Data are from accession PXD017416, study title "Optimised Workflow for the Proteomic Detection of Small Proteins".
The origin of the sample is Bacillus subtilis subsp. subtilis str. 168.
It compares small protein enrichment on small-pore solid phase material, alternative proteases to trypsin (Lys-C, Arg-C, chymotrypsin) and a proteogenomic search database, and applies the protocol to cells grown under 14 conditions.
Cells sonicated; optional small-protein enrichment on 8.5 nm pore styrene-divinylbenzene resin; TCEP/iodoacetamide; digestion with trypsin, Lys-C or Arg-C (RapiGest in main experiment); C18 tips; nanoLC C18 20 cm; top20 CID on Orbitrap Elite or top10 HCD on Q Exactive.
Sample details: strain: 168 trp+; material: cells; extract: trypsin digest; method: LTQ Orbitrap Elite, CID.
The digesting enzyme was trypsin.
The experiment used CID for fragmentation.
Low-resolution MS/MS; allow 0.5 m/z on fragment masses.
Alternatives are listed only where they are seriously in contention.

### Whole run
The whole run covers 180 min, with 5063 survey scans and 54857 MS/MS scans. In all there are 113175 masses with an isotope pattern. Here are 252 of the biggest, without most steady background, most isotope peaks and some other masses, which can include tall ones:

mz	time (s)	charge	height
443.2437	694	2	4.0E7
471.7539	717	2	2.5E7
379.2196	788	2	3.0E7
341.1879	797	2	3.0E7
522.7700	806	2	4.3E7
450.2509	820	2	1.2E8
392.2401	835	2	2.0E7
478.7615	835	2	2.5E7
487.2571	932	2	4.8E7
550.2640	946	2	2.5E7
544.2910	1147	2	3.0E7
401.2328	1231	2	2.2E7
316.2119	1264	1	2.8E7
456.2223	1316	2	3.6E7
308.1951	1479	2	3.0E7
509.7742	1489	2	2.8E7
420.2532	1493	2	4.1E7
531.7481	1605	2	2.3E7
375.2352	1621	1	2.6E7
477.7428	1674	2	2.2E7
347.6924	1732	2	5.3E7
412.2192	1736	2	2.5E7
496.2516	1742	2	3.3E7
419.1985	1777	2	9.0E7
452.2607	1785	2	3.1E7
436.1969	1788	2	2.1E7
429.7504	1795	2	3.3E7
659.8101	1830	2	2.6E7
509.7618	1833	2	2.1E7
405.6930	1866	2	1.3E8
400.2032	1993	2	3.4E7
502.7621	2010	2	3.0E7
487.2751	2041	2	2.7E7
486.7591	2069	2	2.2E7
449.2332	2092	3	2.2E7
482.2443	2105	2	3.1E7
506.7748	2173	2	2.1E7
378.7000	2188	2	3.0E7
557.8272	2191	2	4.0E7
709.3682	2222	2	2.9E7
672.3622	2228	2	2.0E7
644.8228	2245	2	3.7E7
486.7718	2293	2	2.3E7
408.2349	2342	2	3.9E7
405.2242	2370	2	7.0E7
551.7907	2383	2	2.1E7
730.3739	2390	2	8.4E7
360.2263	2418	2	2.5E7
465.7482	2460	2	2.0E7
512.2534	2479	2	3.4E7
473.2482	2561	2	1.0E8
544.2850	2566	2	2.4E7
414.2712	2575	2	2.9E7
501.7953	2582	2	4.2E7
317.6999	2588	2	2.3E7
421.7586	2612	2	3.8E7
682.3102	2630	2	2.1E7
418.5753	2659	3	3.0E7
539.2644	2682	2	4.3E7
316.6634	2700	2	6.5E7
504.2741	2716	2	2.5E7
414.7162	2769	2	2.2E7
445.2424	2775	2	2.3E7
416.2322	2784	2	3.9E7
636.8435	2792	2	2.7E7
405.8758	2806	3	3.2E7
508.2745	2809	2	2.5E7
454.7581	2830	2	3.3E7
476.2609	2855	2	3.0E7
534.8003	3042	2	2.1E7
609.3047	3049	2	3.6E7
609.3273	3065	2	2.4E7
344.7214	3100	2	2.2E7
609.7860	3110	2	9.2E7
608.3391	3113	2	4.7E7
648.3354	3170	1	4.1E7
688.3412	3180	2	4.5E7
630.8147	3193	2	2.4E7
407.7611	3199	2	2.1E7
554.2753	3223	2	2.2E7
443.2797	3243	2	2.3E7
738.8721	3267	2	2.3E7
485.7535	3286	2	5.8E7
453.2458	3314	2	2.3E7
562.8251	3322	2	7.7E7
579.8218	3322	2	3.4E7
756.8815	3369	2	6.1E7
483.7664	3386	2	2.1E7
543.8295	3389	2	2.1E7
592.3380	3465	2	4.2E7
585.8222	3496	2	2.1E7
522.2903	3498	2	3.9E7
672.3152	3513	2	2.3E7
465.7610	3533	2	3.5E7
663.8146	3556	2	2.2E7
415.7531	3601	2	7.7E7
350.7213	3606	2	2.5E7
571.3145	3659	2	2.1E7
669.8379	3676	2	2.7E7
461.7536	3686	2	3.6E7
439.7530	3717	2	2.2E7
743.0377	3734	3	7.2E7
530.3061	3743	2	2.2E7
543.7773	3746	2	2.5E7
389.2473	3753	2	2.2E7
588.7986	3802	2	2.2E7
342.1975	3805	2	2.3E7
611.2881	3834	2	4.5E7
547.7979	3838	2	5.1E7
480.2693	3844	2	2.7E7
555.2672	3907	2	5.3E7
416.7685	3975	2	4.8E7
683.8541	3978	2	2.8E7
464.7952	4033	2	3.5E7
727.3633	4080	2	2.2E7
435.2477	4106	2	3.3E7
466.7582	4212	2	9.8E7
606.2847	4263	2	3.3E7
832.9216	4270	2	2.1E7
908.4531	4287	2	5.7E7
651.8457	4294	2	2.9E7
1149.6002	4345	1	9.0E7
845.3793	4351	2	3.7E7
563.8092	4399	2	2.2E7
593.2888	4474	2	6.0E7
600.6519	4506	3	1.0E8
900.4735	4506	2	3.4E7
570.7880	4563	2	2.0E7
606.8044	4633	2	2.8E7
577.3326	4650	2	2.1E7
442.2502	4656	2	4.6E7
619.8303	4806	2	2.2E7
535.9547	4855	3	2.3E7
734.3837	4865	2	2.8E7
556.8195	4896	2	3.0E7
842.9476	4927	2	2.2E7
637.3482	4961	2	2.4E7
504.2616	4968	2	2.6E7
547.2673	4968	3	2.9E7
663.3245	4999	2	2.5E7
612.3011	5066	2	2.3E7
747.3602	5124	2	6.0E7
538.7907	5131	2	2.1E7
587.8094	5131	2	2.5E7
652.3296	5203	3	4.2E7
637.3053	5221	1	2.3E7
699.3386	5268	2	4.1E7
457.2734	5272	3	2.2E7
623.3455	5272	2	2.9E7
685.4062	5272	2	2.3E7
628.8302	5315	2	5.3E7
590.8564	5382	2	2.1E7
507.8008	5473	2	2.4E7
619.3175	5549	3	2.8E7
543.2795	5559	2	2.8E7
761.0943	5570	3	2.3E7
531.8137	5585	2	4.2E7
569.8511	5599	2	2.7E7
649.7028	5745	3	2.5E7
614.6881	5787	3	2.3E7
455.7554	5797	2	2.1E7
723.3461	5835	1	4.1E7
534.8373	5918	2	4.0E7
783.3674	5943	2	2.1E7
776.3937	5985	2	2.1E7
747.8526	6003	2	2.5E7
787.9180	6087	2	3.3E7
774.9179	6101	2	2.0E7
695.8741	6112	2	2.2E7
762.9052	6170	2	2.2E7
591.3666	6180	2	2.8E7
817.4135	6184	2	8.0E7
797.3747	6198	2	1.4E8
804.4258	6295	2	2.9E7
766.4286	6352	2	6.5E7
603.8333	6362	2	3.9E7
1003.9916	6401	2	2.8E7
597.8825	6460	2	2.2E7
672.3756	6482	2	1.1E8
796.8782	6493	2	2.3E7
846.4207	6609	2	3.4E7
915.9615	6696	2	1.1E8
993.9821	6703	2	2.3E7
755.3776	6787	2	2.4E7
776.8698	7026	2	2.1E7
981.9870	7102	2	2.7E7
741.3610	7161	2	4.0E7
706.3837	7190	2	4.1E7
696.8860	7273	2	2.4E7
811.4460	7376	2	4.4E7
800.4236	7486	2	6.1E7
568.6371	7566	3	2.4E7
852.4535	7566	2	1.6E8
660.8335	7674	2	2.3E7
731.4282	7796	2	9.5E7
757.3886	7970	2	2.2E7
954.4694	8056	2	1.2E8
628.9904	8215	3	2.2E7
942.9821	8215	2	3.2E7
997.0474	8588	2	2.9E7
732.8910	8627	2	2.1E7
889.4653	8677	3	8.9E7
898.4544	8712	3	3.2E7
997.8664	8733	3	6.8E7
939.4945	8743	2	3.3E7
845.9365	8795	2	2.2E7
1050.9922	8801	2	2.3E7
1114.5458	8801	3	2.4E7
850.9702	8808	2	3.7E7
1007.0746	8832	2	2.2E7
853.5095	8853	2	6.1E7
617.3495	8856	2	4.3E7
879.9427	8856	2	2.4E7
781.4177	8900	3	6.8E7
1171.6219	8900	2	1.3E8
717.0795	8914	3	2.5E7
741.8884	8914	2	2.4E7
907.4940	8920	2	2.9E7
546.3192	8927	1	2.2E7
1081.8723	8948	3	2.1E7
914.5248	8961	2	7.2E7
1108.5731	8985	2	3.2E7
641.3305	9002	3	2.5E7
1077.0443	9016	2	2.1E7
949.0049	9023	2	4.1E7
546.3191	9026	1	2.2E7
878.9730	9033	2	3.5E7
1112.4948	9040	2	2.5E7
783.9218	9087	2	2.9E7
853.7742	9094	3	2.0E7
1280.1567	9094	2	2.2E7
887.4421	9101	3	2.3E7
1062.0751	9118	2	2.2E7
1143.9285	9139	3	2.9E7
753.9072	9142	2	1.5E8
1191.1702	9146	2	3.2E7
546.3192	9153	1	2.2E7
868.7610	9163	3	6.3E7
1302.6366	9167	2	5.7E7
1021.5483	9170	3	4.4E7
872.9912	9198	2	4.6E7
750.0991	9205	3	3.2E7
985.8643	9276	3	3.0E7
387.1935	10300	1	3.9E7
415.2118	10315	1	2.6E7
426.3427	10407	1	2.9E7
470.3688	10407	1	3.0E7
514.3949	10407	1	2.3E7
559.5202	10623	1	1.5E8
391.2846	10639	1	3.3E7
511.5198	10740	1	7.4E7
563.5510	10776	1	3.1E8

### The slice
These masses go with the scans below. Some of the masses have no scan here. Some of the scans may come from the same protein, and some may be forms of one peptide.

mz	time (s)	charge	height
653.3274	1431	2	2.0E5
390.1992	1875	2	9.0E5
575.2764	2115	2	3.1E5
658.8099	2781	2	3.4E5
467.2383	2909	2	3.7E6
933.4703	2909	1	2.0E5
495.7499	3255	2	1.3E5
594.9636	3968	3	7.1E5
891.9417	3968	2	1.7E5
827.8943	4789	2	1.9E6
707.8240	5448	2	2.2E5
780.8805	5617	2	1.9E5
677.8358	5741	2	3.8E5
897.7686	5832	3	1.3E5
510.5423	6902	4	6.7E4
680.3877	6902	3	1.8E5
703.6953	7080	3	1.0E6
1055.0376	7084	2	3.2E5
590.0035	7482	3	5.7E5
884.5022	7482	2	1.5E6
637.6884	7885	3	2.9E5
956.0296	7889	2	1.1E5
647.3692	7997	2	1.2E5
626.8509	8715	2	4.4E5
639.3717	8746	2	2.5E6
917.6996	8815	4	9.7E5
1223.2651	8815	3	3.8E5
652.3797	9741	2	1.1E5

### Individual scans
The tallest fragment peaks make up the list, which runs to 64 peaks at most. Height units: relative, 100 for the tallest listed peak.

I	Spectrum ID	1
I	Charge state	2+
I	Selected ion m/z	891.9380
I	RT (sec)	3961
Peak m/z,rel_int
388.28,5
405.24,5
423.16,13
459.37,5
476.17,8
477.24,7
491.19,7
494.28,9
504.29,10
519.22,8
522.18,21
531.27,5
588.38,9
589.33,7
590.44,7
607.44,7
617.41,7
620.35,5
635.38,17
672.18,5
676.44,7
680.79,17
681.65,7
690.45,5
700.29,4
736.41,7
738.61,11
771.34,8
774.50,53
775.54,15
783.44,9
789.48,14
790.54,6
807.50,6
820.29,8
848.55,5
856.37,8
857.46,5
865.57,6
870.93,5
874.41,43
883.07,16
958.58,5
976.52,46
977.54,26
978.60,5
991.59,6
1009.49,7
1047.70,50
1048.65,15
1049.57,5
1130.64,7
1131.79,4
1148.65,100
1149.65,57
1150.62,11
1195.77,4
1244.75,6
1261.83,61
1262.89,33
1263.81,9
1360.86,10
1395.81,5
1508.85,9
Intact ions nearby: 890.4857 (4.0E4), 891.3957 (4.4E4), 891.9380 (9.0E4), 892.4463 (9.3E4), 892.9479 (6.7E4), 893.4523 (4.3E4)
Assignment: SGYDVITASDGEEALKK
Estimated probability: 0.99
Annotated peaks: y3 = 388.28; b4-H2O = 405.24; b4 = 423.16; y4 = 459.37; a5 = 494.28; b5-H2O = 504.29; b5 = 522.18; y5 = 588.38; a6 = 607.44; b6-H2O = 617.41; b6 = 635.38; y13^2 = 680.79; b7 = 736.41; y14^2 = 738.61; y7 = 774.50; y7 iso1 = 775.54; b8-H2O = 789.48; b8-H2O iso1 = 790.54; b8 = 807.50; y16^2 = 848.55; parent-H2O^2 = 883.07; y9-H2O = 958.58; y9 = 976.52; y9 iso1 = 977.54; b10-H2O = 991.59; b10 = 1009.49; y10 = 1047.70; y10 iso1 = 1048.65; y11-H2O = 1130.64; y11-H2O iso1 = 1131.79; y11 = 1148.65; y11 iso1 = 1149.65; b12 = 1195.77; y12-NH3 = 1244.75; y12 = 1261.83; y12 iso1 = 1262.89; y13 = 1360.86; b14 = 1395.81; b15 = 1508.85

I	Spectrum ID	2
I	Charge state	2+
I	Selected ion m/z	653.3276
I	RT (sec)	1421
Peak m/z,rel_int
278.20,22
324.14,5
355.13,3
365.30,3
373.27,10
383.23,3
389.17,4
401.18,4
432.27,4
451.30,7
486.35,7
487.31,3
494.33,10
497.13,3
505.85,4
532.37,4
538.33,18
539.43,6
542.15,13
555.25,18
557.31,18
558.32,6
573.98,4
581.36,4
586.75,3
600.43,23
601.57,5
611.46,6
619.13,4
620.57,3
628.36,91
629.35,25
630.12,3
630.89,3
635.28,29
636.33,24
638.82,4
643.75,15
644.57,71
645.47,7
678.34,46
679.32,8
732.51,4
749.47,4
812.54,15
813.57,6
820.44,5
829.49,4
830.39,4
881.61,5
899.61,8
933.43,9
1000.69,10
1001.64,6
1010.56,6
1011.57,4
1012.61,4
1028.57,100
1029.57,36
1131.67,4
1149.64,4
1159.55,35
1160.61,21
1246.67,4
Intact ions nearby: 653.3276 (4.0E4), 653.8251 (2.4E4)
Assignment: RSEIAAPSSEMK
Estimated probability: 0.99
Annotated peaks: y2 = 278.20; b3-H2O = 355.13; b3 = 373.27; y3-H2O = 389.17; b4 = 486.35; y4 = 494.33; b5 = 557.31; b5 iso1 = 558.32; y5 = 581.36; a6 = 600.43; b6 = 628.36; b6 iso1 = 629.35; parent-H2O^2 = 644.57; y6 = 678.34; y6 iso1 = 679.32; y7 = 749.47; b8 = 812.54; b8 iso1 = 813.57; y8 = 820.44; b9-H2O = 881.61; b9 = 899.61; y9 = 933.43; b10-H2O = 1010.56; b10 = 1028.57; b10 iso1 = 1029.57; y11 = 1149.64; b11 = 1159.55; b11 iso1 = 1160.61

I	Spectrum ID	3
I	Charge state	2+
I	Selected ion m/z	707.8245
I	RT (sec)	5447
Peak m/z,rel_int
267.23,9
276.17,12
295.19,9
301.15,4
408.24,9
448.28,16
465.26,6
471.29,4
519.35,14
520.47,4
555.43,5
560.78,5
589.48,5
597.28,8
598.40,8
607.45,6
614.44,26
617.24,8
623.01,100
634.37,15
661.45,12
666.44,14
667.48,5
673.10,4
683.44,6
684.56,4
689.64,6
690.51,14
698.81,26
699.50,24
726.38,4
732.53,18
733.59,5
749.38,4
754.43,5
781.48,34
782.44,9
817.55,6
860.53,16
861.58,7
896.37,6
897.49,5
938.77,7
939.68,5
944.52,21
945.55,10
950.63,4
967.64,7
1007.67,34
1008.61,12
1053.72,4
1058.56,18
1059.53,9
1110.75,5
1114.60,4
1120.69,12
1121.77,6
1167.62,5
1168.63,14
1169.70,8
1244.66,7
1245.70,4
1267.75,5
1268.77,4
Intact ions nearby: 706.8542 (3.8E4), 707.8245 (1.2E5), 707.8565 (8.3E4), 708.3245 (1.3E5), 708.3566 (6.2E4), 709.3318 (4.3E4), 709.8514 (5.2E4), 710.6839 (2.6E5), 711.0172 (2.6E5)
Assignment: AVWNYDFAGDTR
Estimated probability: 0.99
Annotated peaks: y2 = 276.17; y4 = 448.28; b4 = 471.29; y5 = 519.35; y5 iso1 = 520.47; y10^2 = 623.01; b5 = 634.37; y6 = 666.44; y6 iso1 = 667.48; parent-H2O^2 = 698.81; b6 = 749.38; y7 = 781.48; y7 iso1 = 782.44; b7 = 896.37; b7 iso1 = 897.49; y8 = 944.52; y8 iso1 = 945.55; b8-NH3 = 950.63; b8 = 967.64; y9 = 1058.56; y9 iso1 = 1059.53; y10 = 1244.66; y10 iso1 = 1245.70

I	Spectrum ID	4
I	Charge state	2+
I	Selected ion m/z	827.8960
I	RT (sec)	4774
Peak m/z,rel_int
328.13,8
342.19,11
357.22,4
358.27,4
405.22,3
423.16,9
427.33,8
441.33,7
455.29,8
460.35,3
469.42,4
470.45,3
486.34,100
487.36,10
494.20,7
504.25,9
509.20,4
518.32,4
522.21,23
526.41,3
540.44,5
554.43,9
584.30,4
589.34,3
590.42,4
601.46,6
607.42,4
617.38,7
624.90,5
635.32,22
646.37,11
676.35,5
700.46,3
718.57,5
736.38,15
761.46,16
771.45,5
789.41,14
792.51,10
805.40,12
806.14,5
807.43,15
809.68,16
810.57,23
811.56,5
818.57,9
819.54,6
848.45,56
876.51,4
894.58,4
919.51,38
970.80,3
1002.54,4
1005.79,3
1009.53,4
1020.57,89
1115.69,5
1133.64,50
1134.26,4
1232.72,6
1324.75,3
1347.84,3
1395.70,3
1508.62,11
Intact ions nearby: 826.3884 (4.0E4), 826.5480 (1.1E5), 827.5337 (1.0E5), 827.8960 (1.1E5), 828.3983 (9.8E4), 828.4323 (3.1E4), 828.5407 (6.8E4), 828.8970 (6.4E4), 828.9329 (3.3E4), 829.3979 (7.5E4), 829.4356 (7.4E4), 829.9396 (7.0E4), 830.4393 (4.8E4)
Compared with scan 1, the neutral mass is about 128.08 Da lighter. Recurring here: scan 1's b4, b5, b6, b7, b8, b10, b14 and b15. Moved by the same mass: that scan's y5 to 460.35 (y4 here), y7 to 646.37 (y6 here), y9 to 848.45 (y8 here), y10 to 919.51 (y9 here), y11 to 1020.57 (y10 here).
Assignment: SGYDVITASDGEEALK
Estimated probability: 0.99
Annotated peaks: b4-H2O = 405.22; b4 = 423.16; y4 = 460.35; a5 = 494.20; b5-H2O = 504.25; b5 = 522.21; y5 = 589.34; a6 = 607.42; b6-H2O = 617.38; b6 = 635.32; y6 = 646.37; b7 = 736.38; y7 = 761.46; b8-H2O = 789.41; b8 = 807.43; y8 = 848.45; b9-H2O = 876.51; b9 = 894.58; y9 = 919.51; y10-H2O = 1002.54; b10 = 1009.53; y10 = 1020.57; y11-H2O = 1115.69; y11 = 1133.64; y12 = 1232.72; y13 = 1347.84; b14 = 1395.70; b15 = 1508.62

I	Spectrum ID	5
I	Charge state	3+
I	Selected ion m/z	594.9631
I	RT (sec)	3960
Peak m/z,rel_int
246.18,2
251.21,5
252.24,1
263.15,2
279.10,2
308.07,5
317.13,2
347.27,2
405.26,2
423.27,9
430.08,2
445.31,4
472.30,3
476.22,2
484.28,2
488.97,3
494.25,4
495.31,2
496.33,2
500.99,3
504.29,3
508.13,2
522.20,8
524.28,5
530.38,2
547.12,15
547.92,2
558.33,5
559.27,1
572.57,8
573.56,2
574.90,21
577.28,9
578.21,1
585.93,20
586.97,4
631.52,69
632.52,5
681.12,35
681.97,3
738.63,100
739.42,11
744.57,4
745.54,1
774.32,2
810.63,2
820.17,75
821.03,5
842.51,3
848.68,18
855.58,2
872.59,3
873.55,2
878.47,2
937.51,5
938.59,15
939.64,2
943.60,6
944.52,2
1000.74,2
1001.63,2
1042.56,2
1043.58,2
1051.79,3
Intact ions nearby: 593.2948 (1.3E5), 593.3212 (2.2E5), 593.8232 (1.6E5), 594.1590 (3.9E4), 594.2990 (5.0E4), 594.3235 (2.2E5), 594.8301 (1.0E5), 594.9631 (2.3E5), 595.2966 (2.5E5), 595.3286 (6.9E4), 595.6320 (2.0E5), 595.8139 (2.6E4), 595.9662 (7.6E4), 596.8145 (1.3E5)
Same neutral mass as scan 1, at another charge and at about the same time. The peaks in common include that scan's b4, b5, y13^2, y14^2 and y16^2.
Assignment: SGYDVITASDGEEALKK
Estimated probability: 0.99
Annotated peaks: b3 = 308.07; b4-H2O = 405.26; b4 = 423.27; y8^2 = 445.31; y9^2 = 488.97; a5 = 494.25; b5-H2O = 504.29; b5 = 522.20; y10^2 = 524.28; y15^3 = 547.12; y11^2 = 574.90; y12^2 = 631.52; y13^2 = 681.12; y14^2 = 738.63; y15^2 = 820.17; y16^2 = 848.68

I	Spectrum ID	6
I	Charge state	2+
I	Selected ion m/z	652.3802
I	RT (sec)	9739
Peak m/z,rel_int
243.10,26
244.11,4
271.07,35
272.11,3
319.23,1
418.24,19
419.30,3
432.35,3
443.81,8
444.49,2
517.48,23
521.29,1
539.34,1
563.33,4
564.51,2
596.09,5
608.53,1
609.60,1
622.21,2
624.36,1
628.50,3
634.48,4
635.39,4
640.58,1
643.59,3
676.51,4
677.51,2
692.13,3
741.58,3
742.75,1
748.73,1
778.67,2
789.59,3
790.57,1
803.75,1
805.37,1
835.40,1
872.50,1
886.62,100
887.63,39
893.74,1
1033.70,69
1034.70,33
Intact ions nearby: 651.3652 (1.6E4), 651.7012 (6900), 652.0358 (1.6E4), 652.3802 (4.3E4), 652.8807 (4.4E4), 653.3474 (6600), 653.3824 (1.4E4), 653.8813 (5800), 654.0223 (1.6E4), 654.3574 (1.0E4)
Assignment: [+26.0157]-LMFPILMLTAK
Estimated probability: 0.45
Annotated peaks: a2 = 243.10; b2 = 271.07; y3 = 319.23; b3 = 418.24; b3 iso1 = 419.30; y4 = 432.35; y8^2 = 443.81; y9^2 = 517.48; y5 = 563.33; y5 iso1 = 564.51; b5 = 628.50; parent-H2O^2 = 643.59; y6 = 676.51; y6 iso1 = 677.51; b6 = 741.58; b6 iso1 = 742.75; y7 = 789.59; y7 iso1 = 790.57; y8 = 886.62; y8 iso1 = 887.63; y9 = 1033.70; y9 iso1 = 1034.70

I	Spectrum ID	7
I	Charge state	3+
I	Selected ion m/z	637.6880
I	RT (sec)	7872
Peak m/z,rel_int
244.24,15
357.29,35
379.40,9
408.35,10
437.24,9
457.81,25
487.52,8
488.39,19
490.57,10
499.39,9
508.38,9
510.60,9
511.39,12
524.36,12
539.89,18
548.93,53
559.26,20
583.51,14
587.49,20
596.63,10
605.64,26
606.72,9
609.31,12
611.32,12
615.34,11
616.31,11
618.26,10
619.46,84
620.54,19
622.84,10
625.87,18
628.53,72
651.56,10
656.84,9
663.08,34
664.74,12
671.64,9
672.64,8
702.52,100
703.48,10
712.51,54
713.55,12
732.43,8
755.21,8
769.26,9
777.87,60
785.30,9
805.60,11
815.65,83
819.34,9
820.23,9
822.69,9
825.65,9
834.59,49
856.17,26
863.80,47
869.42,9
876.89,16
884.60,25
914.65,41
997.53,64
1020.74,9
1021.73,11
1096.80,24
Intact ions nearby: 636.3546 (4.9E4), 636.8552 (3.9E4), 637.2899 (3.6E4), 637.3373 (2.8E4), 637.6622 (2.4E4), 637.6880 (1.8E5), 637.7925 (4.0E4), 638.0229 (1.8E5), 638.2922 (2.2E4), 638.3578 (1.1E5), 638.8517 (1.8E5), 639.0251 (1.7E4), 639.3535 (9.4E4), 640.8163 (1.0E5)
Assignment: AETEKPDLIVLDVMLPK
Estimated probability: 0.99
Annotated peaks: y2 = 244.24; y3 = 357.29; y7^2 = 408.35; y8^2 = 457.81; y4 = 488.39; b9^2 = 499.39; b10^2 = 548.93; b5 = 559.26; y5 = 587.49; b11-H2O^2 = 596.63; b11^2 = 605.64; y11^2 = 628.53; b12^2 = 663.08; y6 = 702.52; y6 iso1 = 703.48; b13^2 = 712.51; b14^2 = 777.87; y14^2 = 805.60; y7 = 815.65; b15^2 = 834.59; y15^2 = 856.17; b8 = 884.60; y8 = 914.65; b9 = 997.53; b10 = 1096.80

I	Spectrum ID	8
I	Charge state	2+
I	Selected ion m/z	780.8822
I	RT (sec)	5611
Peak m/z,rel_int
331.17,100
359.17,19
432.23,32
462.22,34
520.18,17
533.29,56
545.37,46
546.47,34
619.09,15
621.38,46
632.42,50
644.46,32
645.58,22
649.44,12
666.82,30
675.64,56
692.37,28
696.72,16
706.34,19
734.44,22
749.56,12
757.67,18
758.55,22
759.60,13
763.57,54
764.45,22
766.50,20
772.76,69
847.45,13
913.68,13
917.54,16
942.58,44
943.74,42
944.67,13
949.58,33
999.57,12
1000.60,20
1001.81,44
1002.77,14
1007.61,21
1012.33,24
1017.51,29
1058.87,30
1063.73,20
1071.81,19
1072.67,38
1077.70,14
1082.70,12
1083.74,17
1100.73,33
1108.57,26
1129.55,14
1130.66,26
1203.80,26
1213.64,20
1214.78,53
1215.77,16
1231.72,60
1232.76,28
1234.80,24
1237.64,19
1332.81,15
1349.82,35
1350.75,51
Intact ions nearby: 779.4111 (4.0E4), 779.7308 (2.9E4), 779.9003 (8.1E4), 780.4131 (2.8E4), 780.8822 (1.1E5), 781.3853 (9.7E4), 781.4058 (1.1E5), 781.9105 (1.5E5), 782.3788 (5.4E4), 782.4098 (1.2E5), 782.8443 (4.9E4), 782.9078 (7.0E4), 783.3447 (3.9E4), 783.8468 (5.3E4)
Assignment: NDEMEGQIVIGDLK
Estimated probability: 0.99
Annotated peaks: a3 = 331.17; b3 = 359.17; y4 = 432.23; a4 = 462.22; y5 = 545.37; b5 = 619.09; y6 = 644.46; y7 = 757.67; parent-NH3^2 = 772.76; b8 = 917.54; y9 = 942.58; b9-NH3 = 999.57; y10 = 1071.81; b10 = 1129.55

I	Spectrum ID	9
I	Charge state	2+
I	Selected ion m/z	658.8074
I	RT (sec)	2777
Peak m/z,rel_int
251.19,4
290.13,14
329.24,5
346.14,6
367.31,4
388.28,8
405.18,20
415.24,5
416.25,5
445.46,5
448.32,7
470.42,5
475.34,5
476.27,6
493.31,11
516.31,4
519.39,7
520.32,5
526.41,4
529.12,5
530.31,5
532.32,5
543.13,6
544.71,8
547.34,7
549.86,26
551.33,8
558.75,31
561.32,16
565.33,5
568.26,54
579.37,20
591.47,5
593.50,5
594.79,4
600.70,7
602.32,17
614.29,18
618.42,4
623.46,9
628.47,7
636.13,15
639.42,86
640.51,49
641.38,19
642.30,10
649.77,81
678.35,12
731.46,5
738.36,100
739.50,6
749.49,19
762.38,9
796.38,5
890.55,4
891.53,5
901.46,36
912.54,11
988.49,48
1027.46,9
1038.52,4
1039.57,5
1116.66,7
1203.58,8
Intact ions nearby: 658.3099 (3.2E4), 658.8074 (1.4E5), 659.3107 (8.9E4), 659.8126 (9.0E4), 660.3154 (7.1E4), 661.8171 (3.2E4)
Assignment: ISQSYVAYDDR
Estimated probability: 0.99
Annotated peaks: y2 = 290.13; b3 = 329.24; a4 = 388.28; y3 = 405.18; b4 = 416.25; y9-H2O^2 = 549.86; y9^2 = 558.75; b5-H2O = 561.32; y4 = 568.26; b5 = 579.37; y10^2 = 602.32; y5 = 639.42; parent-H2O^2 = 649.77; b6 = 678.35; b7-H2O = 731.46; y6 = 738.36; y6 iso1 = 739.50; b7 = 749.49; y7 = 901.46; b8 = 912.54; y8 = 988.49; b9 = 1027.46; y9 = 1116.66; y10 = 1203.58

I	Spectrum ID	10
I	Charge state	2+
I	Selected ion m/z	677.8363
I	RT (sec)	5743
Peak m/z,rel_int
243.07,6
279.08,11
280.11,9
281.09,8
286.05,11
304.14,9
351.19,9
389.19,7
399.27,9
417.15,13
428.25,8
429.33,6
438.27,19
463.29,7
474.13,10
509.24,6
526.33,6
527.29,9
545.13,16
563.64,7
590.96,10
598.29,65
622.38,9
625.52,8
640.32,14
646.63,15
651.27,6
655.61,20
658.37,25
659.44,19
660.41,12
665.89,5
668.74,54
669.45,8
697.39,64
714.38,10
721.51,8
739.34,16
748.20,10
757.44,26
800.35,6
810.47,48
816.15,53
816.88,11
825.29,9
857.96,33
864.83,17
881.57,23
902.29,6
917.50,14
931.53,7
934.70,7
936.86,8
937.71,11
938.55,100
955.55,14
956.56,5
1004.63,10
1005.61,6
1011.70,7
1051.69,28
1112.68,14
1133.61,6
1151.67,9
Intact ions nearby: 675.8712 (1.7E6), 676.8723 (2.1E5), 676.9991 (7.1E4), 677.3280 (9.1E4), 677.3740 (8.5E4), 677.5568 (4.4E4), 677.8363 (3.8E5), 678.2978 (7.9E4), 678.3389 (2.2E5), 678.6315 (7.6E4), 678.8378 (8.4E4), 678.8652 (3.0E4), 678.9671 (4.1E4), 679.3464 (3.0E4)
Assignment: SSEIGALVC[+57.0215]SFGK
Estimated probability: 0.99
Annotated peaks: b3-H2O = 286.05; b3 = 304.14; y3 = 351.19; a4 = 389.19; b4-H2O = 399.27; b4 = 417.15; y4 = 438.27; b5 = 474.13; y10^2 = 526.33; b6-H2O = 527.29; y11^2 = 590.96; y5 = 598.29; b7-H2O = 640.32; b7 = 658.37; parent-H2O^2 = 668.74; y6 = 697.39; b8-H2O = 739.34; b8 = 757.44; y7 = 810.47; y8 = 881.57; b9 = 917.50; y9 = 938.55; b10 = 1004.63; b10 iso1 = 1005.61; y10 = 1051.69; b11-H2O = 1133.61; b11 = 1151.67

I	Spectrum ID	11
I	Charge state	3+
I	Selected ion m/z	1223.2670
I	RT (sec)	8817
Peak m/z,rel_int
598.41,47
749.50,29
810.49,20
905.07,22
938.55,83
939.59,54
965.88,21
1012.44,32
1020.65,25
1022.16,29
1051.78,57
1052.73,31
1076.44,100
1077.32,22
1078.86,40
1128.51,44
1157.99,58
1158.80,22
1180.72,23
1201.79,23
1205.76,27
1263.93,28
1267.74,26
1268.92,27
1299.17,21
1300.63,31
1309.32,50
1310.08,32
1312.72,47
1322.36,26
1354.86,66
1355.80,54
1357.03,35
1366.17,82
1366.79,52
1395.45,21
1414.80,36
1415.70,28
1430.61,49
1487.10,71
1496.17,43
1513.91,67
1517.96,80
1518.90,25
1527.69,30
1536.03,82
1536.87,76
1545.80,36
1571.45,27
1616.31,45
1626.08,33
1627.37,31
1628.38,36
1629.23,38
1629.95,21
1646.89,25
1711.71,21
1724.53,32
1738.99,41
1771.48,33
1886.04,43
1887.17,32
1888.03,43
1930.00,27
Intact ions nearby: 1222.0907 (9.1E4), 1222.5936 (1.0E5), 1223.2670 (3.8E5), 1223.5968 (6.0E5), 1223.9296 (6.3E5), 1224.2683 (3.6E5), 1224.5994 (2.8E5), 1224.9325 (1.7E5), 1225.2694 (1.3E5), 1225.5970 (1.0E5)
Compared with scan 10, the neutral mass is about 2313.12 Da heavier. The peaks in common include that scan's y5, y7, y9 and y10.
Assignment: ISQSYVAYDDRDVLLFHQYSSEIGALVC[+57.0215]SFGK
Estimated probability: 0.99
Annotated peaks: y5 = 598.41; b7 = 749.50; y7 = 810.49; y9 = 938.55; y9 iso1 = 939.59; y17^2 = 965.88; b17^2 = 1012.44; y18^2 = 1022.16; y10 = 1051.78; y10 iso1 = 1052.73; b18^2 = 1076.44; y19^2 = 1078.86; y20^2 = 1128.51; b19^2 = 1157.99; y11 = 1180.72; y22^2 = 1263.93; y12 = 1267.74; b22^2 = 1309.32; y13 = 1354.86; y13 iso1 = 1355.80; y26^2 = 1496.17; y14 = 1517.96; y14 iso1 = 1518.90; b27^2 = 1536.03; b14 = 1626.08; b15 = 1738.99; b16 = 1886.04; b16 iso1 = 1887.17; y17 = 1930.00

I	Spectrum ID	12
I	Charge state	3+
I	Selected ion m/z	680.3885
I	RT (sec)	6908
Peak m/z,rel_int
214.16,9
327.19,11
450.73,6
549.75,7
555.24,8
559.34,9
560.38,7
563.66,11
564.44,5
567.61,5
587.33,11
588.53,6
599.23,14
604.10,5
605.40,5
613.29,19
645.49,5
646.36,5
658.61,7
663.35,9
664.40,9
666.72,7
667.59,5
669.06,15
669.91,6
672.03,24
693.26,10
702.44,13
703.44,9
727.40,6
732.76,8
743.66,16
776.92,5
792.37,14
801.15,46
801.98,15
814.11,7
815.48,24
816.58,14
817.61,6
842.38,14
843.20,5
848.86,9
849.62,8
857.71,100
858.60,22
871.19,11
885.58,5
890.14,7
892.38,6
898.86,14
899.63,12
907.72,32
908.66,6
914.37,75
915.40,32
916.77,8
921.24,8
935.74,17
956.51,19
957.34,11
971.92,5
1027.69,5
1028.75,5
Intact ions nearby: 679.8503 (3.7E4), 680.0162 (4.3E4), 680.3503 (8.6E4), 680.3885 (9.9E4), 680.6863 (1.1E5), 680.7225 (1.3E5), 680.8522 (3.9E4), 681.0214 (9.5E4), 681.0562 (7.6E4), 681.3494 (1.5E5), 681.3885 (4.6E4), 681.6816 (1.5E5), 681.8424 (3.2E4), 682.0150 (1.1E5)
Relative to scan 7, this peptide measures about 128.10 Da heavier. The peaks in common include that scan's y5, y6, y7 and y8. Moved by the same mass, divided by the ion's charge: that scan's b9^2 to 563.66 (b10^2 here), b14^2 to 842.38 (b15^2 here), b15^2 to 898.86 (b16^2 here).
Assignment: KAETEKPDLIVLDVMLPK
Estimated probability: 0.99
Annotated peaks: b5 = 559.34; b10^2 = 563.66; y5 = 587.33; y6 = 702.44; y7 = 815.48; y7 iso1 = 816.58; b15^2 = 842.38; b16^2 = 898.86; y8 = 914.37; y8 iso1 = 915.40; y17^2 = 956.51; y9 = 1027.69

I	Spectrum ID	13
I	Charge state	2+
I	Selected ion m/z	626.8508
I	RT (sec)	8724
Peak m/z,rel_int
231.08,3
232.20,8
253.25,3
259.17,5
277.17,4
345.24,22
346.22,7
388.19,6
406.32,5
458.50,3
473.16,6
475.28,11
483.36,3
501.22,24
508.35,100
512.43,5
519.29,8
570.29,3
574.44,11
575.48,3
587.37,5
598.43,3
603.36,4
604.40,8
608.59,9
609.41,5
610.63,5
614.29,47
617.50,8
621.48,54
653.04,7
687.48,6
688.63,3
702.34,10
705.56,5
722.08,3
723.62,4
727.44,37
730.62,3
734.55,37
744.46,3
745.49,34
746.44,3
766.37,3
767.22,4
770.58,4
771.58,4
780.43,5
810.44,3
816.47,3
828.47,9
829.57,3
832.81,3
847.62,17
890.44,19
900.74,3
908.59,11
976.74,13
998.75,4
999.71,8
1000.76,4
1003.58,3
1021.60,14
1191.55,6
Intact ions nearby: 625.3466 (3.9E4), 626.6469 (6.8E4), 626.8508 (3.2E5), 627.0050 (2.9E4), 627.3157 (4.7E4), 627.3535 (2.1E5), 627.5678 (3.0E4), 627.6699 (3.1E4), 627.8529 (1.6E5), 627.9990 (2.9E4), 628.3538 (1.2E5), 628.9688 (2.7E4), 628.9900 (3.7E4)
Assignment: EFELLLYLGR
Estimated probability: 0.99
Annotated peaks: y2 = 232.20; b2-H2O = 259.17; b2 = 277.17; y3 = 345.24; b3-H2O = 388.19; b3 = 406.32; b4-H2O = 501.22; y4 = 508.35; b4 = 519.29; b5-H2O = 614.29; y5 = 621.48; b6-H2O = 727.44; y6 = 734.55; b6 = 745.49; b6 iso1 = 746.44; y7 = 847.62; b7-H2O = 890.44; b7 = 908.59; y8 = 976.74; b8-H2O = 1003.58; b8 = 1021.60

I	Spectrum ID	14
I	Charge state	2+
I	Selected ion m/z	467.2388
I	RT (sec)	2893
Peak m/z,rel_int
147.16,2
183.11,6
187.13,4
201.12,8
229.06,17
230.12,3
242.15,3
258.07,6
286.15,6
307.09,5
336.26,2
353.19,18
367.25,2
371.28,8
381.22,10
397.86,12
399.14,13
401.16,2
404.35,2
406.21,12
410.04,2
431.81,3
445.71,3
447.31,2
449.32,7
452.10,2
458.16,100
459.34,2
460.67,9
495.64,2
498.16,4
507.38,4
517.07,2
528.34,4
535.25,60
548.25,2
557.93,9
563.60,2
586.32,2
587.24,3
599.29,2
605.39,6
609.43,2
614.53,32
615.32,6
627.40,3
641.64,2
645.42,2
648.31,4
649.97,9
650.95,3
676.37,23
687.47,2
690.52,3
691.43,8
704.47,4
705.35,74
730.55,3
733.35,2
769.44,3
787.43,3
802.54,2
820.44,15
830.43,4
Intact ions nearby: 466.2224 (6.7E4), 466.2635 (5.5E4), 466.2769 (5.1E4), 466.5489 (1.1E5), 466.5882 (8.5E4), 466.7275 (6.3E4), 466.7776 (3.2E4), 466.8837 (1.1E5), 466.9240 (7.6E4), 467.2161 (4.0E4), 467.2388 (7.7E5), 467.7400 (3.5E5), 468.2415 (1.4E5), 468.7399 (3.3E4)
Assignment: LDGIEVC[+57.0215]K
Estimated probability: 0.99
Annotated peaks: y1 = 147.16; a2 = 201.12; b2 = 229.06; a3 = 258.07; b3 = 286.15; y2 = 307.09; y6^2 = 353.19; b4-H2O = 381.22; b4 = 399.14; y3 = 406.21; parent-H2O^2 = 458.16; b5 = 528.34; y4 = 535.25; b6 = 627.40; y5 = 648.31; y6 = 705.35; b7-H2O = 769.44; b7 = 787.43; y7 = 820.44

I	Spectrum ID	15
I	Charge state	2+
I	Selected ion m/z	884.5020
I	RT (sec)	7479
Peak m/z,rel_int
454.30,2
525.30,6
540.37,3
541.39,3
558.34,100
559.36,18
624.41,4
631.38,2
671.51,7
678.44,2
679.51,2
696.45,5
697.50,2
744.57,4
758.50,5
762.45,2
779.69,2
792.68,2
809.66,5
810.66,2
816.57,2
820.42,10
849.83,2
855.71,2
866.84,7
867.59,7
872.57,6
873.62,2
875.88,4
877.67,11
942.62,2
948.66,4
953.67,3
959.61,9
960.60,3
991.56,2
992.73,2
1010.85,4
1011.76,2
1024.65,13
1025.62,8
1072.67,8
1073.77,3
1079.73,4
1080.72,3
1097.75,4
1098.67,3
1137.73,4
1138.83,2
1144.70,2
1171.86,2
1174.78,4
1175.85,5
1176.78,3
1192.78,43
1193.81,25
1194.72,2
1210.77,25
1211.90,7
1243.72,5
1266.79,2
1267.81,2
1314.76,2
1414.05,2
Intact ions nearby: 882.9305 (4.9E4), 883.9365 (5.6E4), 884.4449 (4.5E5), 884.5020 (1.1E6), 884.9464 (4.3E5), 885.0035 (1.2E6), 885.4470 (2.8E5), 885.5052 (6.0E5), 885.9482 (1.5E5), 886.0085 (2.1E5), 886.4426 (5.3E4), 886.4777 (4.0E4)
Assignment: QLLELVLSNSIPANTR
Estimated probability: 0.99
Annotated peaks: y5-H2O = 540.37; y5 = 558.34; y5 iso1 = 559.36; y6 = 671.51; b6-H2O = 678.44; b6 = 696.45; b6 iso1 = 697.50; y7 = 758.50; b7 = 809.66; b7 iso1 = 810.66; y15^2 = 820.42; y8 = 872.57; y8 iso1 = 873.62; y9-NH3 = 942.62; y9 = 959.61; y9 iso1 = 960.60; b9-H2O = 992.73; y10 = 1072.67; y10 iso1 = 1073.77; b10-H2O = 1079.73; b10 = 1097.75; b10 iso1 = 1098.67; b11-H2O = 1192.78; b11 = 1210.77; b11 iso1 = 1211.90; y12-H2O = 1266.79

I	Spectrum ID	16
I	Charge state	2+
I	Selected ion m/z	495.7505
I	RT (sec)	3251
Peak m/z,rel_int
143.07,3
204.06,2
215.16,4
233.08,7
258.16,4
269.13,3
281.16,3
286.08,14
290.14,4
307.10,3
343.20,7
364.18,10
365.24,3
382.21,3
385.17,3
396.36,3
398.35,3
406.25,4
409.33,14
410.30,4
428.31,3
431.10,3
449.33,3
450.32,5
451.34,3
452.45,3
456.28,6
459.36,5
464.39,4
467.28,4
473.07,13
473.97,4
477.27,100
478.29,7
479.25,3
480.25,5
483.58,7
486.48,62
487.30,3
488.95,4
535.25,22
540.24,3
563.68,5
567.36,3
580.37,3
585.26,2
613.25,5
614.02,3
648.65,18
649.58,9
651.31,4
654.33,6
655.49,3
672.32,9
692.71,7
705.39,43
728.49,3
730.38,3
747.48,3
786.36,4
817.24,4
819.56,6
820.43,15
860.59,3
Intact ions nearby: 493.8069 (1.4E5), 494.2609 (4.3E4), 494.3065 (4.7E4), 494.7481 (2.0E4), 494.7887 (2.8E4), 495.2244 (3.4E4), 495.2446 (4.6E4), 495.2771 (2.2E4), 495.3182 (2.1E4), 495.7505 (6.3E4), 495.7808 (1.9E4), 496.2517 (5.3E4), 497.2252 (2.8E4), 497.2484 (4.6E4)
Against scan 14, this peptide measures about 57.02 Da heavier. Recurring here: scan 14's y2, y3, y4, y6 and y7. Moved by the same mass: that scan's b2 to 286.08, b3 to 343.20, b4 to 456.28, b5 to 585.26.
Assignment: [+57.0215]-LDGIEVC[+57.0215]K
Estimated probability: 0.85
Annotated peaks: a1 = 143.07; a2 = 258.16; b2 = 286.08; y2-NH3 = 290.14; y2 = 307.10; b3 = 343.20; y3 = 406.25; a4 = 428.31; b4 = 456.28; parent-H2O^2 = 486.48; y4 = 535.25; b5-H2O = 567.36; b5 = 585.26; y6 = 705.39; y7 = 820.43

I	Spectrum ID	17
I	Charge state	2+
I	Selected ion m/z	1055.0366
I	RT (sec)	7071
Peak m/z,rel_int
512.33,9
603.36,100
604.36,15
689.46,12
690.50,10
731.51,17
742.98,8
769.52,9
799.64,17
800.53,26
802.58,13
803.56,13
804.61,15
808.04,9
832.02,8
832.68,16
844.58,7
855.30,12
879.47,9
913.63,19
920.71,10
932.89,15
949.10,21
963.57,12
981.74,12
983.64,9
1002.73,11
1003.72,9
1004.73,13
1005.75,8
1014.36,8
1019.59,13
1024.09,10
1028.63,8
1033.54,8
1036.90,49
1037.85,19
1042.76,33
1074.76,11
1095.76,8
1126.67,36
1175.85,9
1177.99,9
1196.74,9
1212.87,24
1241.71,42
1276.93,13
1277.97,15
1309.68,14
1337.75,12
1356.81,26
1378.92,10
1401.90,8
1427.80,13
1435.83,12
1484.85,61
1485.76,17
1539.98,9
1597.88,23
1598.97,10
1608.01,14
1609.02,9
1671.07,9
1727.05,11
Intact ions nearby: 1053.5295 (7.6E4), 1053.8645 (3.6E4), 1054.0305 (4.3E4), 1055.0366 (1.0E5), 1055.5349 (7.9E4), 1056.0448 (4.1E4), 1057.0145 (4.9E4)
Assignment: VLGLELGADDYMTKPFSPR
Estimated probability: 0.99
Annotated peaks: b5 = 512.33; y5 = 603.36; y5 iso1 = 604.36; y6 = 731.51; y13^2 = 742.98; y14^2 = 799.64; y7 = 832.68; y16^2 = 920.71; y17^2 = 949.10; y8 = 963.57; b10 = 983.64; y9 = 1126.67; y10 = 1241.71; y11 = 1356.81; b13 = 1378.92; y12 = 1427.80; y13 = 1484.85; y13 iso1 = 1485.76; y14 = 1597.88; y14 iso1 = 1598.97; y15 = 1727.05

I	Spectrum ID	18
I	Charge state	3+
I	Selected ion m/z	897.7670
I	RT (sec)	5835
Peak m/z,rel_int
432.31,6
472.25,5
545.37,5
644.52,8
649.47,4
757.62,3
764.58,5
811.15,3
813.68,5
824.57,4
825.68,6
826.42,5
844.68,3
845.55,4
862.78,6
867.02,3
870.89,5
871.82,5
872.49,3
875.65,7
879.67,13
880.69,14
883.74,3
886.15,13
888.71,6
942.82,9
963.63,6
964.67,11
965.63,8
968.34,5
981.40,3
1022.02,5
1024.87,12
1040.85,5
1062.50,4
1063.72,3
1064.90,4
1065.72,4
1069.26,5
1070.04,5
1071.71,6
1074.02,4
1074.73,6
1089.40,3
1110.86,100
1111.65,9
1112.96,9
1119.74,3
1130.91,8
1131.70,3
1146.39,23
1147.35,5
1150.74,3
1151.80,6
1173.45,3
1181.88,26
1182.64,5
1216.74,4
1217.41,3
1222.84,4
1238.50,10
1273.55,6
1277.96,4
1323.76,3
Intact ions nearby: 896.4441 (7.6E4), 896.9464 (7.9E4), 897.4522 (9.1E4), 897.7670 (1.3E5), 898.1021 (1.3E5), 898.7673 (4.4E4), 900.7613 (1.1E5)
Relative to scan 8, the neutral mass is about 1130.53 Da heavier. The peaks in common include that scan's y4, y5, y6, y7, y9 and y10.
Assignment: SEIAAPSSEMKNDEMEGQIVIGDLK
Estimated probability: 0.99
Annotated peaks: y4 = 432.31; b5 = 472.25; y5 = 545.37; y6 = 644.52; y7 = 757.62; b15^2 = 811.15; b9 = 872.49; b16^2 = 875.65; y9 = 942.82; b19^2 = 1024.87; y10 = 1071.71; y20^2 = 1110.86; y21^2 = 1146.39; y22^2 = 1181.88; b23^2 = 1216.74; y23^2 = 1238.50

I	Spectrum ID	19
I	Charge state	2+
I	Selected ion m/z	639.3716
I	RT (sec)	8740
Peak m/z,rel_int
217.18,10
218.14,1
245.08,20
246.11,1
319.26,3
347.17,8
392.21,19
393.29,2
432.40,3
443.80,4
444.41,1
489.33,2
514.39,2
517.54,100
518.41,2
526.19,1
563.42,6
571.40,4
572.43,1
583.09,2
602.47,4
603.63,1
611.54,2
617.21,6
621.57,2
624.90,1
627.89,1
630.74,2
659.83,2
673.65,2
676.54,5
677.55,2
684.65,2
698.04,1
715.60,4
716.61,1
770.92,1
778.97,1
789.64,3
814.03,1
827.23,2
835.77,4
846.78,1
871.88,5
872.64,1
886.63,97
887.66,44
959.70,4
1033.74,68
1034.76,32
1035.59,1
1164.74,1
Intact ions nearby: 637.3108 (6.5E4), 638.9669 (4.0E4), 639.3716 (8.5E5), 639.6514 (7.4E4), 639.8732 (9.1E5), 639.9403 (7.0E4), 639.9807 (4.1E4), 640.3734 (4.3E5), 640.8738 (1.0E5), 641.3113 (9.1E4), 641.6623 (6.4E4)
Assignment: LMFPILMLTAK
Estimated probability: 0.99
Annotated peaks: a2 = 217.18; b2 = 245.08; y3 = 319.26; b3 = 392.21; b3 iso1 = 393.29; y4 = 432.40; y8^2 = 443.80; y9^2 = 517.54; y5 = 563.42; b5 = 602.47; b5 iso1 = 603.63; y6 = 676.54; y6 iso1 = 677.55; b6 = 715.60; b6 iso1 = 716.61; y7 = 789.64; y8 = 886.63; y8 iso1 = 887.66; b8 = 959.70; y9 = 1033.74; y9 iso1 = 1034.76

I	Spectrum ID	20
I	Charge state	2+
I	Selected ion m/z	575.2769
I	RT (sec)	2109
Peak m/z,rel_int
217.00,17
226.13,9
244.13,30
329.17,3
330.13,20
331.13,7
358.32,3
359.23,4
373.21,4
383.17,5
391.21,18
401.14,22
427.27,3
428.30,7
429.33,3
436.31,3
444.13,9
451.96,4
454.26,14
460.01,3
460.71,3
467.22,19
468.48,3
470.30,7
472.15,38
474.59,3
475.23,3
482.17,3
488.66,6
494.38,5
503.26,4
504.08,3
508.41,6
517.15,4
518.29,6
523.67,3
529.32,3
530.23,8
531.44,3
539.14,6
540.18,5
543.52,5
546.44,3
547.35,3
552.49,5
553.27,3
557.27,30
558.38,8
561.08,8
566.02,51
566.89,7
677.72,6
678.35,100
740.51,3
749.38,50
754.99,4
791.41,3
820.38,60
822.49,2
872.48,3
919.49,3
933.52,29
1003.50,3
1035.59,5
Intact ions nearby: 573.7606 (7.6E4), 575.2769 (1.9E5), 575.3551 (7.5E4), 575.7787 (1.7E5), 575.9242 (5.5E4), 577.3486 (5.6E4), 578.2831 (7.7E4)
Against scan 2, the neutral mass is about 156.10 Da lighter. The peaks in common include that scan's y4, y6, y7, y8 and y9. Shifted by that mass: scan 2's b3 to 217.00 (b2 here), b4 to 330.13 (b3 here), b5 to 401.14 (b4 here), b6 to 472.15 (b5 here), b10 to 872.48 (b9 here).
Assignment: SEIAAPSSEMK
Estimated probability: 0.99
Annotated peaks: b2 = 217.00; b3 = 330.13; a4 = 373.21; b4-H2O = 383.17; b4 = 401.14; a5 = 444.13; b5-H2O = 454.26; y9^2 = 467.22; b5 = 472.15; y4 = 494.38; parent-H2O^2 = 566.02; y6 = 678.35; y7 = 749.38; y8 = 820.38; b9 = 872.48; y9 = 933.52; b10 = 1003.50

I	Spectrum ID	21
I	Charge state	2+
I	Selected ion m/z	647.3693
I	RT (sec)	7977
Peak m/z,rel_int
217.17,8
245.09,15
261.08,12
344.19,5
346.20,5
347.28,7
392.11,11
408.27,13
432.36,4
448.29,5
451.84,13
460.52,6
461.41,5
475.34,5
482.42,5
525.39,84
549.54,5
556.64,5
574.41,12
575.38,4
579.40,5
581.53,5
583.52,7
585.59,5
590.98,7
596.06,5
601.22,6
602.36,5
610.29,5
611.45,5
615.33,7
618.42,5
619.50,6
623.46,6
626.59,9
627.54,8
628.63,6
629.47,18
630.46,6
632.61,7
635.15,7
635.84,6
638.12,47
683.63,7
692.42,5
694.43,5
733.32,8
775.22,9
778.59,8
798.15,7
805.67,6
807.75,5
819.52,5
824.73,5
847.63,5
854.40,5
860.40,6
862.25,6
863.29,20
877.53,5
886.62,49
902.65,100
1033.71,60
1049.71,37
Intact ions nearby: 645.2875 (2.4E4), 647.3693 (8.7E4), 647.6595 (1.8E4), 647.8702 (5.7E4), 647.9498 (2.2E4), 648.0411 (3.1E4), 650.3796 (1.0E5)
Relative to scan 19, the neutral mass is about 16.00 Da heavier. The peaks in common include that scan's b2, b3 and y4. Shifted by that mass, divided by the ion's charge: scan 19's y5 to 579.40, y6 to 692.42, y8 to 902.65, y8^2 to 451.84, y9 to 1049.71.
Assignment: LMFPILM[+15.9949]LTAK
Estimated probability: 0.99
Annotated peaks: a2 = 217.17; b2 = 245.09; b3 = 392.11; y4 = 432.36; y8^2 = 451.84; y9^2 = 525.39; a5 = 574.41; y5 = 579.40; parent-H2O^2 = 638.12; y6 = 692.42; y8 = 902.65; y9 = 1049.71

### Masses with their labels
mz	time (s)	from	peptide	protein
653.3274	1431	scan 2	RSEIAAPSSEMK	phoP
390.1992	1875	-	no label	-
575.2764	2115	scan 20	SEIAAPSSEMK	phoP
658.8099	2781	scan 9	ISQSYVAYDDR	yxiF
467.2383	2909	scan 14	LDGIEVC[+57.0215]K	phoP
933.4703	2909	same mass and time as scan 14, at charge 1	LDGIEVC[+57.0215]K	phoP
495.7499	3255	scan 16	[+57.0215]-LDGIEVC[+57.0215]K	phoP
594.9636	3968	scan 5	SGYDVITASDGEEALKK	phoP
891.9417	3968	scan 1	SGYDVITASDGEEALKK	phoP
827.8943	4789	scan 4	SGYDVITASDGEEALK	phoP
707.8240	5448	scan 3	AVWNYDFAGDTR	phoP
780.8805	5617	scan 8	NDEMEGQIVIGDLK	phoP
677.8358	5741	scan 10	SSEIGALVC[+57.0215]SFGK	yxiF
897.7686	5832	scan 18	SEIAAPSSEMKNDEMEGQIVIGDLK	phoP
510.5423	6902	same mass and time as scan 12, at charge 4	KAETEKPDLIVLDVMLPK	phoP
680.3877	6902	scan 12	KAETEKPDLIVLDVMLPK	phoP
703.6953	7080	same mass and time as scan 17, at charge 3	VLGLELGADDYMTKPFSPR	phoP
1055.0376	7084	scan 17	VLGLELGADDYMTKPFSPR	phoP
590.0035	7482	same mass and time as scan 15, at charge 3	QLLELVLSNSIPANTR	yxiF
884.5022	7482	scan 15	QLLELVLSNSIPANTR	yxiF
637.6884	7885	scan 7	AETEKPDLIVLDVMLPK	phoP
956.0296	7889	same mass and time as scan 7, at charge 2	AETEKPDLIVLDVMLPK	phoP
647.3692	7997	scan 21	LMFPILM[+15.9949]LTAK	phoP
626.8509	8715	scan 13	EFELLLYLGR	phoP
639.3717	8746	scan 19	LMFPILMLTAK	phoP
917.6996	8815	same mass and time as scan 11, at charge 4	ISQSYVAYDDRDVLLFHQYSSEIGALVC[+57.0215]SFGK	yxiF
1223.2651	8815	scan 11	ISQSYVAYDDRDVLLFHQYSSEIGALVC[+57.0215]SFGK	yxiF
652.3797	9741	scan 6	[+26.0157]-LMFPILMLTAK (only a guess)	phoP, if the peptide is right

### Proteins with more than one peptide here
- Scans 1, 2, 3, 4, 5, 7, 8, 12, 13, 14, 16, 17, 18, 19, 20 and 21: 13 peptides of Alkaline phosphatase synthesis transcriptional regulatory protein PhoP (phoP, P13792). These scans cover residues 25-66, 73-83, 90-108, 120-145, 166-175 and 189-200 of its 240 residues. Scan 6 may belong here too.
- Scans 9, 10, 11 and 15: 4 peptides of Uncharacterized protein YxiF (yxiF, P42298). These scans cover residues 45-60 and 77-108 of its 156 residues.